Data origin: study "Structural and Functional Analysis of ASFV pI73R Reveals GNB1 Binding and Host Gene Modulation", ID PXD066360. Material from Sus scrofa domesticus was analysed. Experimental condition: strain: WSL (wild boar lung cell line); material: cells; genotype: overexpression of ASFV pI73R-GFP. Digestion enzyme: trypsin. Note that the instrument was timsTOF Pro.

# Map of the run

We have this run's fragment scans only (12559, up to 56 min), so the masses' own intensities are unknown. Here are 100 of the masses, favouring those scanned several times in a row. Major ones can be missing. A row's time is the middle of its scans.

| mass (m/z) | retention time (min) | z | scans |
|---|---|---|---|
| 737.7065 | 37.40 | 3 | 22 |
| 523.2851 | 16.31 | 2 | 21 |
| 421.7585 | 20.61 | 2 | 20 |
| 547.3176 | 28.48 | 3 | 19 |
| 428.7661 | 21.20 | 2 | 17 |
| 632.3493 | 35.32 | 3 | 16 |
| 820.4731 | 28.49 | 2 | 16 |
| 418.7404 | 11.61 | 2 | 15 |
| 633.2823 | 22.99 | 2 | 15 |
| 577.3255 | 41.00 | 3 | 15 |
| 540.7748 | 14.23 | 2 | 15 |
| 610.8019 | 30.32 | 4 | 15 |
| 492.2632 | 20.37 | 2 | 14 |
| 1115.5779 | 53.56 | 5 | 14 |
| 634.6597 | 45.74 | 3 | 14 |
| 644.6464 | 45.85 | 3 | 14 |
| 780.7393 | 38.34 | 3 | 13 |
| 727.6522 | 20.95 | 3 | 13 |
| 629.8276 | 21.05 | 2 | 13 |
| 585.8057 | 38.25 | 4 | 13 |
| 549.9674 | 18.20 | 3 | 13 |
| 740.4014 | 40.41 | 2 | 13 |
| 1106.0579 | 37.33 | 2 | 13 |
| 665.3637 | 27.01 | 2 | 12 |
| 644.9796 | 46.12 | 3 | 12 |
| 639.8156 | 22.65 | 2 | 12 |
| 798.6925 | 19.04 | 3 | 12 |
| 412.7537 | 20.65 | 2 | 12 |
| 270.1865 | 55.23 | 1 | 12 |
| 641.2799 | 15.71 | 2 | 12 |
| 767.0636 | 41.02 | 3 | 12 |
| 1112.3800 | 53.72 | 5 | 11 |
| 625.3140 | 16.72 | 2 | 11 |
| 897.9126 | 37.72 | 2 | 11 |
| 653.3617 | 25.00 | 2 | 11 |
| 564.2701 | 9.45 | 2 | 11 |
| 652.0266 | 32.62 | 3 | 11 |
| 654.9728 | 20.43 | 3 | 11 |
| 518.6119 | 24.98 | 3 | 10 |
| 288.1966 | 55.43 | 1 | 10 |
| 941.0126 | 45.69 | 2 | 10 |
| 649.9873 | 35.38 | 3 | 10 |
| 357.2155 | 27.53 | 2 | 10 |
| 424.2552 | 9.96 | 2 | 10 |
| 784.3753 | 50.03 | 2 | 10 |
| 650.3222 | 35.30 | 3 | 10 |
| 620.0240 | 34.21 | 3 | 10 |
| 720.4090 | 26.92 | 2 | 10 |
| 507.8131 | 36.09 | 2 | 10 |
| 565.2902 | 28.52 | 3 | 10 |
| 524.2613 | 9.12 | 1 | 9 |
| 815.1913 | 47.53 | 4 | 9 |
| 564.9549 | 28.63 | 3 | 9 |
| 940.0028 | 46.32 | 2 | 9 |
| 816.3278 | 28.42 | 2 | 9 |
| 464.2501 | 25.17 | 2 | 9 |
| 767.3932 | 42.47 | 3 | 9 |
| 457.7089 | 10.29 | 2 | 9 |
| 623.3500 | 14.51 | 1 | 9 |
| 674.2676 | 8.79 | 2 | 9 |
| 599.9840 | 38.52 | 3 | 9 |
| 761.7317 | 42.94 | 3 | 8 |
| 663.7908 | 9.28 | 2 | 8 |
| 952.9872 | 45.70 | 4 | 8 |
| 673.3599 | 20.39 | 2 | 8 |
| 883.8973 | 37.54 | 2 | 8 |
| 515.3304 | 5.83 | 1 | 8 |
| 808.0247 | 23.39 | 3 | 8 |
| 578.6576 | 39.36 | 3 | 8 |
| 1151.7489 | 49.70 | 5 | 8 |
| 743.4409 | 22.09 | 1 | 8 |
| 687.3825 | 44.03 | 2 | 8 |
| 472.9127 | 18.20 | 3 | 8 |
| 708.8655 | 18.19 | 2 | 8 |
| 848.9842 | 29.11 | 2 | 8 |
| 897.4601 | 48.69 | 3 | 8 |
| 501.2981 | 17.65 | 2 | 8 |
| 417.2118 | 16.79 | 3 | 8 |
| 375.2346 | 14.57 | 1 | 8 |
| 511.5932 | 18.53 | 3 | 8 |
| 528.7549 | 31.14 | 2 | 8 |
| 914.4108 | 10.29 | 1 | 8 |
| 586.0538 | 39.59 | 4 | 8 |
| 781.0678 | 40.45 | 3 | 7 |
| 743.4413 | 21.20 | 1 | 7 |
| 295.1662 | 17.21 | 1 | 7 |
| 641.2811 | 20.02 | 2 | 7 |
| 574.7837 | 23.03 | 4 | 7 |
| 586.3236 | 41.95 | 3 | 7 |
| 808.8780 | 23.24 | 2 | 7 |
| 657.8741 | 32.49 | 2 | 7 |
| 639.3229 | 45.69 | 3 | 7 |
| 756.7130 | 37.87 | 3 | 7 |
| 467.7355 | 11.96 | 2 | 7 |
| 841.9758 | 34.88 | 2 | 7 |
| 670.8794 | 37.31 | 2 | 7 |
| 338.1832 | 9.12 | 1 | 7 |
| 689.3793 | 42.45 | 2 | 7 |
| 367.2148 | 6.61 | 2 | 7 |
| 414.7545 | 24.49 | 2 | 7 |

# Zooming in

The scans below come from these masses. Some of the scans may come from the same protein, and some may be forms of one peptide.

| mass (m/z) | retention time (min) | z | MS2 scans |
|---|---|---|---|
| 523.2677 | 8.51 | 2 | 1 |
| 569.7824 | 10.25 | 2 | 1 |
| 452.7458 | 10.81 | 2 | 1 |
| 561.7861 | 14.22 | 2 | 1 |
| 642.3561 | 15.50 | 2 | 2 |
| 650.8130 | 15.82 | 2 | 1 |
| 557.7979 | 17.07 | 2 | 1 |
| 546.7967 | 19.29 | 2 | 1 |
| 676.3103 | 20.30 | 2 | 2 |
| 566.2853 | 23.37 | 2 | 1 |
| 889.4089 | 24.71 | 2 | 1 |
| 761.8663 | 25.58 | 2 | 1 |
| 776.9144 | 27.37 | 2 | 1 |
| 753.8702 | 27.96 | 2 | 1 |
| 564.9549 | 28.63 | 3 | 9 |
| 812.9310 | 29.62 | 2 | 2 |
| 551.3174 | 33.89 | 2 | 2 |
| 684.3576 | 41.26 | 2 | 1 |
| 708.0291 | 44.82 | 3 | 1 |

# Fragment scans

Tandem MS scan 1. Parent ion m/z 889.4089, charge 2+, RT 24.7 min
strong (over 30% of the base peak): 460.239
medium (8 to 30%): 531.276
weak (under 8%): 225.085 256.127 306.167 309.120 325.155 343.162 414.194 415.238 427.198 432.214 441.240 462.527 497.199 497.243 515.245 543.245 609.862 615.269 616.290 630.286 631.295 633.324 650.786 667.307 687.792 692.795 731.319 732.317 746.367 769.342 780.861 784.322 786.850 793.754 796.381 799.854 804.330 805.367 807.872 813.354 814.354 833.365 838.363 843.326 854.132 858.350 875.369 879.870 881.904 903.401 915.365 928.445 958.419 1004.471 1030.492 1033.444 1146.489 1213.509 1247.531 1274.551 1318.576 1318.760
Peptide: ENVTATDTAENTAPGTSV
Confidence: confident
Source protein: Lysine--tRNA ligase (KARS1, A0A8D2C300)
Annotation: 256.127 is int. PGT, 306.167 is y3, 343.162 is b3, 460.239 is y5, 515.245 is b5, 531.276 is y6, 616.290 is b6, 731.319 is b7, 746.367 is y8, 814.354 is b8-H2O, 903.401 is b9, 928.445 is y10-H2O, 1146.489 is b11, 1247.531 is b12, 1318.576 is b13

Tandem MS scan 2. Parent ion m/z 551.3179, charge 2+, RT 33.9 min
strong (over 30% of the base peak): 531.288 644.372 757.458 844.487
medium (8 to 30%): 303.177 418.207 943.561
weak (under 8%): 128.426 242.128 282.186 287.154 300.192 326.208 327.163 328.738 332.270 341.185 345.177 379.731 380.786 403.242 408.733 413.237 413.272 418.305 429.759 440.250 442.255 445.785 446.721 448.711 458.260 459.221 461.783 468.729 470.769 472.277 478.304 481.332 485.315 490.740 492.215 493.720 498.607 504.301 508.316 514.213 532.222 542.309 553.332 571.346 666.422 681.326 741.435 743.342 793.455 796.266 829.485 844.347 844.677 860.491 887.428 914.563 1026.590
Peptide: SAVSLILDQR
Confidence: confident
Source protein: Spt5 C-terminal domain-containing protein (SRRM2, A0A8D1WX08)
Annotation: 300.192 is int. VSL, 303.177 is y2, 327.163 is b4-H2O, 345.177 is b4, 413.272 is int. VSLI, 418.207 is y3, 440.250 is b5-H2O, 458.260 is b5, 472.277 is y8(2+), 531.288 is y4, 542.309 is precursor-H2O(2+), 553.332 is b6-H2O, 571.346 is b6, 644.372 is y5, 666.422 is b7-H2O, 757.458 is y6, 844.487 is y7, 943.561 is y8

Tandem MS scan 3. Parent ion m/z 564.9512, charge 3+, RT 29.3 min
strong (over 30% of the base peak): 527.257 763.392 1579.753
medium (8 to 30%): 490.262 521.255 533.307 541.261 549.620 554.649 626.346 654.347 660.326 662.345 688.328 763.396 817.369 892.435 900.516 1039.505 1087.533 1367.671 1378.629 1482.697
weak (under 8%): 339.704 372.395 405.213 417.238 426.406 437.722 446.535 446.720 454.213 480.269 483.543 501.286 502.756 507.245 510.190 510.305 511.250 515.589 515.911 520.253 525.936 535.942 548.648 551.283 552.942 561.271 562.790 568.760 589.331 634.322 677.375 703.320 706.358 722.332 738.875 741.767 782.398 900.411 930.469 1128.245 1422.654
Peptide: LPDTNLFETEETRK
Confidence: confident
Source protein: Lysine--tRNA ligase (KARS1, A0A8D2C300)
Annotation: 437.722 is y7-H2O(2+), 446.720 is y7(2+), 511.250 is y8-H2O(2+), 520.253 is y8(2+), 527.257 is y13(3+), 533.307 is y4, 541.261 is b5, 626.346 is a6, 654.347 is b6, 662.345 is y5, 688.328 is int. PDTNLF, 763.396 is y6, 892.435 is y7, 930.469 is b8, 1039.505 is y8, 1367.671 is y11, 1482.697 is y12, 1579.753 is y13

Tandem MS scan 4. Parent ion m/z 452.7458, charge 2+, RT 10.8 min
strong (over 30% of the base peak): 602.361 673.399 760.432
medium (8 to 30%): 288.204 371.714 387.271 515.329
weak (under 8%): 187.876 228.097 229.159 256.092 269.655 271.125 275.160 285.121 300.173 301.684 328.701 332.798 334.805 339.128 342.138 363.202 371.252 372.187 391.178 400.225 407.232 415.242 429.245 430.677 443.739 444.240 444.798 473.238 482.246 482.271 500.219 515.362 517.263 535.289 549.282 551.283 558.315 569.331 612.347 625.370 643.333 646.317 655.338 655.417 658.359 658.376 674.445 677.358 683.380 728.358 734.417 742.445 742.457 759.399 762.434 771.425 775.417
Peptide: GSSASQVLR
Confidence: confident
Source protein: Solute carrier family 25 member 3 (SLC25A3, A0A287BGP7)
Annotation: 285.121 is b4-H2O, 288.204 is y2, 301.684 is y5(2+), 371.714 is y7-H2O(2+), 387.271 is y3, 443.739 is precursor-H2O(2+), 515.329 is y4, 602.361 is y5, 673.399 is y6, 760.432 is y7

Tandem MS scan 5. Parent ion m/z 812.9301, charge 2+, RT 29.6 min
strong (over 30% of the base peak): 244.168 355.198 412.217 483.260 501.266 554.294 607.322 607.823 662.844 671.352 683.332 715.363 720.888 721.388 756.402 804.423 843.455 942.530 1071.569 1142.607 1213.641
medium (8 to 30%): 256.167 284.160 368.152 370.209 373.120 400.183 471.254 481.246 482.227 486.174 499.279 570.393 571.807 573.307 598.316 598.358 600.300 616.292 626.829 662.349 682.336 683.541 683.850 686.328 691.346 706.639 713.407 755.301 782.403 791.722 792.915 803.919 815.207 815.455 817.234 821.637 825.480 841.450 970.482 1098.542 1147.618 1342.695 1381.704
Peptide: [Acetyl]-AAVQAAEVKVDGAEPK
Confidence: confident
Source protein: Lysine--tRNA ligase (KARS1, A0A8D2C300)
Annotation: 244.168 is y2, 256.167 is a3, 284.160 is b3, 355.198 is y3-H2O, 370.209 is int. AVQA, 400.183 is int. QAAE, 412.217 is b4, 483.260 is b5, 501.266 is y5, 554.294 is b6, 571.807 is y11(2+), 598.316 is y12-H2O(2+), 607.322 is y12(2+), 607.823 is y12(2+) iso1, 616.292 is y6, 626.829 is b13(2+), 662.349 is y13-H2O(2+), 662.844 is y13-NH3(2+), 671.352 is y13(2+), 682.336 is b14-H2O(2+), 683.332 is b7, 691.346 is b14(2+), 715.363 is y7, 720.888 is y14(2+), 721.388 is y14(2+) iso1, 756.402 is y15(2+), 782.403 is b8, 803.919 is precursor-H2O(2+), 804.423 is precursor-NH3(2+), 843.455 is y8, 942.530 is y9, 1071.569 is y10, 1142.607 is y11, 1213.641 is y12, 1381.704 is b14

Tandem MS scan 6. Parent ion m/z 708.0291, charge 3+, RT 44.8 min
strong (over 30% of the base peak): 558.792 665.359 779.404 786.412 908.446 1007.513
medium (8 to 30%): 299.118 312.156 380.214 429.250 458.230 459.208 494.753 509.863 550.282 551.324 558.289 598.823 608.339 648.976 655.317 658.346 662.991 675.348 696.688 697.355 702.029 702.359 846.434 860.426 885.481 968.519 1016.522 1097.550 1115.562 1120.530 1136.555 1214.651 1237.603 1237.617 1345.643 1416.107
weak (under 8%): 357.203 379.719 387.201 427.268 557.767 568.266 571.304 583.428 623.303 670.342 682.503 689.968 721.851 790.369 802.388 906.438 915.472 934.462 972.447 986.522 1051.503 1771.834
Peptide: QKGPDFLVTEVENGGFLGSK
Confidence: fairly confident
Source protein: Pyruvate kinase (PKM, A0A0B8S031)
Annotation: 459.208 is int. TEVE, 558.289 is b10(2+), 598.823 is b11-H2O(2+), 608.339 is y6, 655.317 is b6-H2O, 665.359 is y7, 702.029 is precursor-H2O(3+), 702.359 is precursor-NH3(3+), 779.404 is y8, 786.412 is b7, 885.481 is b8, 908.446 is y9, 968.519 is b9-H2O, 986.522 is b9, 1007.513 is y10, 1097.550 is b10-H2O, 1115.562 is b10, 1136.555 is y11, 1237.603 is y12

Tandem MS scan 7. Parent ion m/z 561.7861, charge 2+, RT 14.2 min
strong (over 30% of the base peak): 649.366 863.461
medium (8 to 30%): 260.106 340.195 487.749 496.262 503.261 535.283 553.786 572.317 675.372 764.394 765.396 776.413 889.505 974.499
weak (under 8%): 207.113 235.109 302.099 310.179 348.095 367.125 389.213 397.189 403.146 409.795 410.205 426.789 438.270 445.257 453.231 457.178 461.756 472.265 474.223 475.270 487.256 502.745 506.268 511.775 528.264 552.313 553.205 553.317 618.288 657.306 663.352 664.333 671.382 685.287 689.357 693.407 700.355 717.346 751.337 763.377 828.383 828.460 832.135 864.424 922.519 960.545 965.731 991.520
Peptide: MQVDPNKYK
Confidence: confident
Source protein: Solute carrier family 25 member 3 (SLC25A3, A0A287BGP7)
Annotation: 260.106 is b2, 310.179 is y2, 340.195 is int. PNK, 438.270 is y3, 457.178 is b4-NH3, 487.256 is y8-H2O(2+), 487.749 is y8-NH3(2+), 496.262 is y8(2+), 503.261 is int. PNKY, 535.283 is y4-NH3, 552.313 is y4, 649.366 is y5, 764.394 is y6, 863.461 is y7, 974.499 is y8-NH3, 991.520 is y8

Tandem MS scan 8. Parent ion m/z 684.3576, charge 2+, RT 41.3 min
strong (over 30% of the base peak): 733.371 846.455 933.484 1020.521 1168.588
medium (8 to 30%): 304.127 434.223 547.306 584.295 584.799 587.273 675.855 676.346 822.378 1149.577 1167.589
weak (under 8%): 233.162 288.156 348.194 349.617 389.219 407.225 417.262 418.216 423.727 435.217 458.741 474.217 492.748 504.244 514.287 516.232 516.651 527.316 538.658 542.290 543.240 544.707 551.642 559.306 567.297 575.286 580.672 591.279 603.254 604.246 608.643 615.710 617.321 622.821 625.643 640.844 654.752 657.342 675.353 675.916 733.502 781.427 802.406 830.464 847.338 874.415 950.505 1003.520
Peptide: SLFSSIGEIESAK
Confidence: confident
Source protein: ELAV-like protein (ELAVL1, A0A8D1MVT4)
Annotation: 288.156 is y3-NH3, 348.194 is b3, 407.225 is a4, 423.727 is y8(2+), 434.223 is y4, 435.217 is b4, 458.741 is y9-NH3(2+), 504.244 is b5-H2O, 547.306 is y5, 575.286 is y11-H2O(2+), 584.295 is y11(2+), 617.321 is b6-H2O, 640.844 is y12(2+), 675.353 is precursor-H2O(2+), 675.855 is precursor-NH3(2+), 676.346 is y6, 733.371 is y7, 846.455 is y8, 933.484 is y9, 1020.521 is y10, 1149.577 is y11-H2O, 1167.589 is y11

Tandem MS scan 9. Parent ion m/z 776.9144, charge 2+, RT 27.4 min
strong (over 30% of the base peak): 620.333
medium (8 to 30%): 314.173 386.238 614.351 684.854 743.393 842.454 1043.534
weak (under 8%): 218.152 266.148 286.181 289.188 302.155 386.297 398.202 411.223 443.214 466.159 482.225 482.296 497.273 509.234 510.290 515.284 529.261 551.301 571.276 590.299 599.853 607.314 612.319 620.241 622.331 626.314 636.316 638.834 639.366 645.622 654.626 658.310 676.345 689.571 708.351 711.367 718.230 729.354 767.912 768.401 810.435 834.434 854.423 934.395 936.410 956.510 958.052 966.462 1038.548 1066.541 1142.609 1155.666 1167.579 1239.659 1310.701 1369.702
Peptide: ALEPVSNVEVEPAAK
Confidence: confident
Source protein: Protein PRRC2C isoform X1 (A0A480LYT3)
Annotation: 218.152 is y2, 286.181 is a3, 289.188 is y3, 314.173 is b3, 386.238 is y4, 398.202 is int. PVSN, 411.223 is b4, 482.296 is a5, 497.273 is y5-H2O, 510.290 is b5, 515.284 is y5, 614.351 is y6, 620.333 is y12(2+), 626.314 is int. PVSNVE, 676.345 is y13-NH3(2+), 684.854 is y13(2+), 711.367 is b7, 743.393 is y7, 767.912 is precursor-H2O(2+), 768.401 is precursor-NH3(2+), 810.435 is b8, 842.454 is y8, 956.510 is y9, 1038.548 is b10, 1043.534 is y10, 1142.609 is y11, 1167.579 is b11, 1239.659 is y12

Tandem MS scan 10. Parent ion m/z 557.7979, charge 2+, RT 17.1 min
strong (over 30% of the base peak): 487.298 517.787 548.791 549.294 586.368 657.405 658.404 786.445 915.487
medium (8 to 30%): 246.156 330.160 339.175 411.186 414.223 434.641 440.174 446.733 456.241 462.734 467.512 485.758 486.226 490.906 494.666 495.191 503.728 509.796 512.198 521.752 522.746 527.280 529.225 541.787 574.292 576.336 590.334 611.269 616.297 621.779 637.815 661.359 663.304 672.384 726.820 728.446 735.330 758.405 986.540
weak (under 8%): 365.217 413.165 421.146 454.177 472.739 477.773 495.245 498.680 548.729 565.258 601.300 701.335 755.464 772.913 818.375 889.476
Peptide: QAEEAVLQAR
Confidence: confident
Source protein: Small ribosomal subunit protein mS26 (MRPS26, A0A8D1E475)
Annotation: 246.156 is y2, 440.174 is b4-H2O, 487.298 is y4, 512.198 is b5-NH3, 529.225 is b5, 548.791 is precursor-H2O(2+), 549.294 is precursor-H2O(2+) iso1, 586.368 is y5, 611.269 is b6-NH3, 657.405 is y6, 786.445 is y7, 915.487 is y8

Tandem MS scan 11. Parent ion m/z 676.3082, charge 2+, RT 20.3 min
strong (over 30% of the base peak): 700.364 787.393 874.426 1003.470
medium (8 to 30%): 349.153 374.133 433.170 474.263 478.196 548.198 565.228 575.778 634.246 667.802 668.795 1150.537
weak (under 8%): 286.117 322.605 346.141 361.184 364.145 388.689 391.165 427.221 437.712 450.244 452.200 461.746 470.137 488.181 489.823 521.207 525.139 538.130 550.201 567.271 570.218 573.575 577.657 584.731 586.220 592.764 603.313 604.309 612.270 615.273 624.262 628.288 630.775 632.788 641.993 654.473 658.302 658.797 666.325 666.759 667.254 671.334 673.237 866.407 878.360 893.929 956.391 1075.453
Peptide: SNFESSPEIEGR
Confidence: confident
Source protein: Spt5 C-terminal domain-containing protein (SRRM2, A0A8D1WX08)
Annotation: 349.153 is b3, 361.184 is y3, 391.165 is int. NFE, 427.221 is int. SPEI, 437.712 is y8(2+), 474.263 is y4, 478.196 is b4, 548.198 is b5-NH3, 565.228 is b5, 575.778 is y10(2+), 603.313 is y5, 632.788 is y11(2+), 634.246 is b6-H2O, 667.802 is precursor-NH3(2+), 700.364 is y6, 787.393 is y7, 874.426 is y8, 878.360 is b8, 1003.470 is y9, 1150.537 is y10

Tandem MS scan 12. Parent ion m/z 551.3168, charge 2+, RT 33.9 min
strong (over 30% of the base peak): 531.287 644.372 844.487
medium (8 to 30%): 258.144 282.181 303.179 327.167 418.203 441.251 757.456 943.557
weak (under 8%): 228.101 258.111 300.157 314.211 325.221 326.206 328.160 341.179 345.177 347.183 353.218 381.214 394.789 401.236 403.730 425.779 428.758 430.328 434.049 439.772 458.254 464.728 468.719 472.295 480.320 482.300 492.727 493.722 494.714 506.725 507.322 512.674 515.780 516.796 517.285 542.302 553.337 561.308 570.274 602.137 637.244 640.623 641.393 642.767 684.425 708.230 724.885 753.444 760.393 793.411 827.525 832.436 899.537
Same precursor as scan 2 and at about the same time. Recurring here: scan 2's b4, y2, y3, y4, y5, y6, y7 and y8.
Peptide: SAVSLILDQR
Confidence: confident
Source protein: Spt5 C-terminal domain-containing protein (SRRM2, A0A8D1WX08)
Annotation: 258.144 is b3, 303.179 is y2, 327.167 is b4-H2O, 345.177 is b4, 418.203 is y3, 531.287 is y4, 553.337 is b6-H2O, 644.372 is y5, 684.425 is b7, 757.456 is y6, 844.487 is y7, 943.557 is y8

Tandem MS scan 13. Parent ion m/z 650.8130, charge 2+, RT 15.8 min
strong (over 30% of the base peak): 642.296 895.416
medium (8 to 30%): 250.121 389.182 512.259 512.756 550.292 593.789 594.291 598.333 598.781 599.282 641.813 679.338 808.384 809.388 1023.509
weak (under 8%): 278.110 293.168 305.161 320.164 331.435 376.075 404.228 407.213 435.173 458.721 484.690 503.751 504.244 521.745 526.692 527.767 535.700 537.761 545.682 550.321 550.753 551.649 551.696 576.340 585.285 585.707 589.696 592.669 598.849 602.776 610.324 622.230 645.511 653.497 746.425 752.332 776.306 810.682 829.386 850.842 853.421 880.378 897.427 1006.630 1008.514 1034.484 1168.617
Peptide: NYKSEEEFVR
Confidence: confident
Source protein: Lysine--tRNA ligase (KARS1, A0A8D2C300)
Annotation: 250.121 is a2, 278.110 is b2, 389.182 is b3-NH3, 404.228 is y3-NH3, 503.751 is y8-NH3(2+), 512.259 is y8(2+), 512.756 is y8(2+) iso1, 550.292 is y4, 585.285 is y9-NH3(2+), 593.789 is y9(2+), 641.813 is precursor-H2O(2+), 642.296 is precursor-NH3(2+), 679.338 is y5, 808.384 is y6, 880.378 is b7, 895.416 is y7, 1023.509 is y8

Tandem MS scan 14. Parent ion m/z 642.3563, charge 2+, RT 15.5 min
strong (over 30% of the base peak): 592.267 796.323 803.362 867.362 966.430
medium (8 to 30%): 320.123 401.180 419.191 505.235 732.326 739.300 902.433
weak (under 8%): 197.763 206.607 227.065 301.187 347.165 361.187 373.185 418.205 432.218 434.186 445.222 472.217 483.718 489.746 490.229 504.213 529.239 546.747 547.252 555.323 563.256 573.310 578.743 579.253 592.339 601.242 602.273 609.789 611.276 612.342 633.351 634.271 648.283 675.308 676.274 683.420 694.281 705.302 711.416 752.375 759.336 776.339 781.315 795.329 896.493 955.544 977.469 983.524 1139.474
Peptide: RGDIIGVQGSPGK
Confidence: fairly confident
Source protein: Lysine--tRNA ligase (KARS1, A0A8D2C300)
Annotation: 301.187 is y3, 555.323 is b5, 612.342 is b6, 633.351 is precursor-H2O(2+), 683.420 is a7, 711.416 is b7, 896.493 is b9, 955.544 is y10, 983.524 is b10

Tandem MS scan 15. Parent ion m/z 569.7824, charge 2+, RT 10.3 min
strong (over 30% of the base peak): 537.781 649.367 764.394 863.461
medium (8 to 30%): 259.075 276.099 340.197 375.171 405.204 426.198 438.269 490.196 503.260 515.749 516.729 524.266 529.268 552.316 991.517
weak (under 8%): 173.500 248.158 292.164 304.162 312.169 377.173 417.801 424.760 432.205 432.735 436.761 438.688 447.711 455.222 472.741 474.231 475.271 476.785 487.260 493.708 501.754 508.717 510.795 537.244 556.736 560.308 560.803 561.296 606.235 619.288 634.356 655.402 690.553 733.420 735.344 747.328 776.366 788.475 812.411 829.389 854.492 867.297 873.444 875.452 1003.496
Against scan 7, the neutral mass is about 15.99 Da heavier. Recurring here: that scan's y3, y4, y5, y6, y7 and y8. Moved by the same mass: that scan's b2 to 276.099.
Peptide: M[Oxidation]QVDPNKYK
Confidence: confident
Source protein: Solute carrier family 25 member 3 (SLC25A3, A0A287BGP7)
Annotation: 259.075 is b2-NH3, 276.099 is b2, 292.164 is y2-H2O, 340.197 is int. PNK, 375.171 is b3, 426.198 is b4-CH4SO, 438.269 is y3, 455.222 is int. DPNK, 487.260 is y8-H2O(2+), 490.196 is b4, 503.260 is int. PNKY, 537.781 is precursor-CH4SO(2+), 552.316 is y4, 649.367 is y5, 764.394 is y6, 829.389 is b7, 863.461 is y7, 991.517 is y8

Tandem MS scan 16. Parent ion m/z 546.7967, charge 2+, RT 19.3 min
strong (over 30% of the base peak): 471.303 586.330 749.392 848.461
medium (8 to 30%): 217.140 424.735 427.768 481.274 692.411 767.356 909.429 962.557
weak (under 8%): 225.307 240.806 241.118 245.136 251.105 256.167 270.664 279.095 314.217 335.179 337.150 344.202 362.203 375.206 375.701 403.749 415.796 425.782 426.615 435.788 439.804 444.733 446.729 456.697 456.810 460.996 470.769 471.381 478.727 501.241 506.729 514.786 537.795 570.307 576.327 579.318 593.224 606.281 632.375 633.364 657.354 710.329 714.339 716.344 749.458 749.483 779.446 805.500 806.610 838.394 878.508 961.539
Peptide: MLVYDPAKR
Confidence: confident
Source protein: Cyclin dependent kinase 1 (CDK1, A0A8D1FUE7)
Annotation: 217.140 is a2, 245.136 is b2, 279.095 is int. YD, 344.202 is b3, 375.206 is y6(2+), 424.735 is y7(2+), 471.303 is y4, 481.274 is y8(2+), 537.795 is precursor-H2O(2+), 586.330 is y5, 749.392 is y6, 848.461 is y7, 961.539 is y8

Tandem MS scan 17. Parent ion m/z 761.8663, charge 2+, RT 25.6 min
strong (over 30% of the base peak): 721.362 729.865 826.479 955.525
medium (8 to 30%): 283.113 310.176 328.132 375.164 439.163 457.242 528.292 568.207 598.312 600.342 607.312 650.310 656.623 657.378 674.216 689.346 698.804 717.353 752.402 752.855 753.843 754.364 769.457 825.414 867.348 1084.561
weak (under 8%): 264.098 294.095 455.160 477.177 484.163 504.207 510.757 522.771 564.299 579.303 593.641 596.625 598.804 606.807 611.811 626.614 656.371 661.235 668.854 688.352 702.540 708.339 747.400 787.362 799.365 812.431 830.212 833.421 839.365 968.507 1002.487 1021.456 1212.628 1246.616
Peptide: M[Oxidation]YQEEGLKAFYK
Confidence: confident
Source protein: Solute carrier family 25 member 3 (SLC25A3, A0A287BGP7)
Annotation: 283.113 is a2, 310.176 is y2, 375.164 is b3-CH4SO, 439.163 is b3, 457.242 is y3, 504.207 is b4-CH4SO, 528.292 is y4, 568.207 is b4, 598.312 is y10-NH3(2+), 606.807 is y10(2+), 656.371 is y5, 688.352 is y11(2+), 729.865 is precursor-CH4SO(2+), 752.855 is precursor-H2O(2+), 769.457 is y6, 826.479 is y7, 867.348 is b7, 955.525 is y8, 1002.487 is b9-CH4SO, 1084.561 is y9, 1212.628 is y10

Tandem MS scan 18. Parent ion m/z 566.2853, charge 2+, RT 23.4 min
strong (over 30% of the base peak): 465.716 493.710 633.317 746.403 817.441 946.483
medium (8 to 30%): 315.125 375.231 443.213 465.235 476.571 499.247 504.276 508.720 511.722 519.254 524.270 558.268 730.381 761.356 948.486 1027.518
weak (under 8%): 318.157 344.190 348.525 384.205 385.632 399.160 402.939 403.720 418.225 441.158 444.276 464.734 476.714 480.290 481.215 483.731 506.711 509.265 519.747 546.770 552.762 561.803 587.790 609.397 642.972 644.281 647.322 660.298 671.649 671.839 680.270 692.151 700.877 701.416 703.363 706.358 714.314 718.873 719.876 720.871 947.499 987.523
Peptide: NAEALEELSR
Confidence: confident
Source protein: Dehydrogenase/reductase SDR family member 7B (DHRS7B, A0A8D0RQB6)
Annotation: 315.125 is b3, 375.231 is y3, 443.213 is int. EALE, 464.734 is y8-H2O(2+), 465.235 is y8-NH3(2+), 499.247 is b5, 504.276 is y4, 509.265 is y9(2+), 633.317 is y5, 746.403 is y6, 817.441 is y7, 946.483 is y8

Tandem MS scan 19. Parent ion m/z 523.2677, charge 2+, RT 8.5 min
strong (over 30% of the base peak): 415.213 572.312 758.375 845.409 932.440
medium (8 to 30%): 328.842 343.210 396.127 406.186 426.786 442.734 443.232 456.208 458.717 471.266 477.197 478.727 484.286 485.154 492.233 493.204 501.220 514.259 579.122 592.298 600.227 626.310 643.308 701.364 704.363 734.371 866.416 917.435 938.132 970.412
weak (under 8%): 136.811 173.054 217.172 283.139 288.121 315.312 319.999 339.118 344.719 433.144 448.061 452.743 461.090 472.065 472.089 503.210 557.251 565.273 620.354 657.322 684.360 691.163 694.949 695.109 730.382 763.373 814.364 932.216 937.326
Peptide: ISSGETQPAR
Confidence: confident
Source protein: Protein PRRC2C isoform X1 (A0A480LYT3)
Annotation: 343.210 is y3, 456.208 is b5-H2O, 471.266 is y4, 514.259 is precursor-H2O(2+), 557.251 is b6-H2O, 572.312 is y5, 701.364 is y6, 758.375 is y7, 845.409 is y8, 932.440 is y9

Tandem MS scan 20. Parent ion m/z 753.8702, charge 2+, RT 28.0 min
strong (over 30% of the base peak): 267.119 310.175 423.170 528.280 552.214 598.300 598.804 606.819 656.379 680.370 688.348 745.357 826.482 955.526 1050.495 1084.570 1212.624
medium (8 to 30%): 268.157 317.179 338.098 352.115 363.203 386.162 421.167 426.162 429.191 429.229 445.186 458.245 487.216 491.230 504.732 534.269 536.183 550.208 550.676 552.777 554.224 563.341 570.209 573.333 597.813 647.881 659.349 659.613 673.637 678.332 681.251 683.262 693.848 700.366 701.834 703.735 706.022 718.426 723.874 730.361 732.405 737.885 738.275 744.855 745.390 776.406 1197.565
Relative to scan 17, the neutral mass is about 15.99 Da lighter. The peaks in common include scan 17's y4, y5, y7, y8, y9, y10, y10(2+) and y11(2+). Shifted by that mass: scan 17's b3 to 423.170, b4 to 552.214.
Peptide: MYQEEGLKAFYK
Confidence: confident
Source protein: Solute carrier family 25 member 3 (SLC25A3, A0A287BGP7)
Annotation: 267.119 is a2, 310.175 is y2, 423.170 is b3, 528.280 is y4, 534.269 is y9-NH3(2+), 552.214 is b4, 597.813 is y10-H2O(2+), 598.300 is y10-NH3(2+), 598.804 is y10-NH3(2+) iso1, 606.819 is y10(2+), 656.379 is y5, 681.251 is b5, 688.348 is y11(2+), 738.275 is b6, 744.855 is precursor-H2O(2+), 745.357 is precursor-NH3(2+), 826.482 is y7, 955.526 is y8, 1050.495 is b9, 1084.570 is y9, 1197.565 is b10, 1212.624 is y10

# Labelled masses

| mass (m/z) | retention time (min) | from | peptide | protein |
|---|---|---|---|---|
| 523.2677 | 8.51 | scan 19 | ISSGETQPAR | Protein PRRC2C isoform X1 (A0A480LYT3) |
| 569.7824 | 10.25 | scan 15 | M[Oxidation]QVDPNKYK | SLC25A3 |
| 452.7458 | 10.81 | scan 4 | GSSASQVLR | SLC25A3 |
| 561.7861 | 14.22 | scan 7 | MQVDPNKYK | SLC25A3 |
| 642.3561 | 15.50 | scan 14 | RGDIIGVQGSPGK | KARS1 |
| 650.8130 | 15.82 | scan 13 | NYKSEEEFVR | KARS1 |
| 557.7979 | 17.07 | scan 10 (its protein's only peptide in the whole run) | QAEEAVLQAR | MRPS26 (rests on one peptide) |
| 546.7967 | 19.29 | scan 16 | MLVYDPAKR | CDK1 |
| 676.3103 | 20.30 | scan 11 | SNFESSPEIEGR | SRRM2 |
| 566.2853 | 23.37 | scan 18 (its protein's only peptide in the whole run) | NAEALEELSR | DHRS7B (rests on one peptide) |
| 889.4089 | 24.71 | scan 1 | ENVTATDTAENTAPGTSV | KARS1 |
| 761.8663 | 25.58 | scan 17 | M[Oxidation]YQEEGLKAFYK | SLC25A3 |
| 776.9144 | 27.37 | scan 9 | ALEPVSNVEVEPAAK | Protein PRRC2C isoform X1 (A0A480LYT3) |
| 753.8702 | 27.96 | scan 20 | MYQEEGLKAFYK | SLC25A3 |
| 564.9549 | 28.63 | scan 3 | LPDTNLFETEETRK | KARS1 |
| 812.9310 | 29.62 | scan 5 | [Acetyl]-AAVQAAEVKVDGAEPK | KARS1 |
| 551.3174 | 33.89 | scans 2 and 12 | SAVSLILDQR | SRRM2 |
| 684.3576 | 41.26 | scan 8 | SLFSSIGEIESAK | ELAVL1 |
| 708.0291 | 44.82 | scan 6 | QKGPDFLVTEVENGGFLGSK | PKM |

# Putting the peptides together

- Scans 1, 3, 5, 13 and 14: 5 peptides of Lysine--tRNA ligase (KARS1, A0A8D2C300). These scans cover residues 208-223, 368-377, 384-396, 614-627 and 786-803 of its 803 residues.
- Scans 2, 11 and 12: 2 peptides of Spt5 C-terminal domain-containing protein (SRRM2, A0A8D1WX08). These scans cover residues 1211-1232 of its 2804 residues.
- Scans 4, 7, 15, 17 and 20: 3 peptides of Solute carrier family 25 member 3 (SLC25A3, A0A287BGP7). These scans cover residues 138-146, 252-263 and 341-349 of its 413 residues.
- Scans 9 and 19: 2 peptides of Protein PRRC2C isoform X1 (A0A480LYT3). These scans cover residues 919-928 and 1110-1124 of its 2899 residues.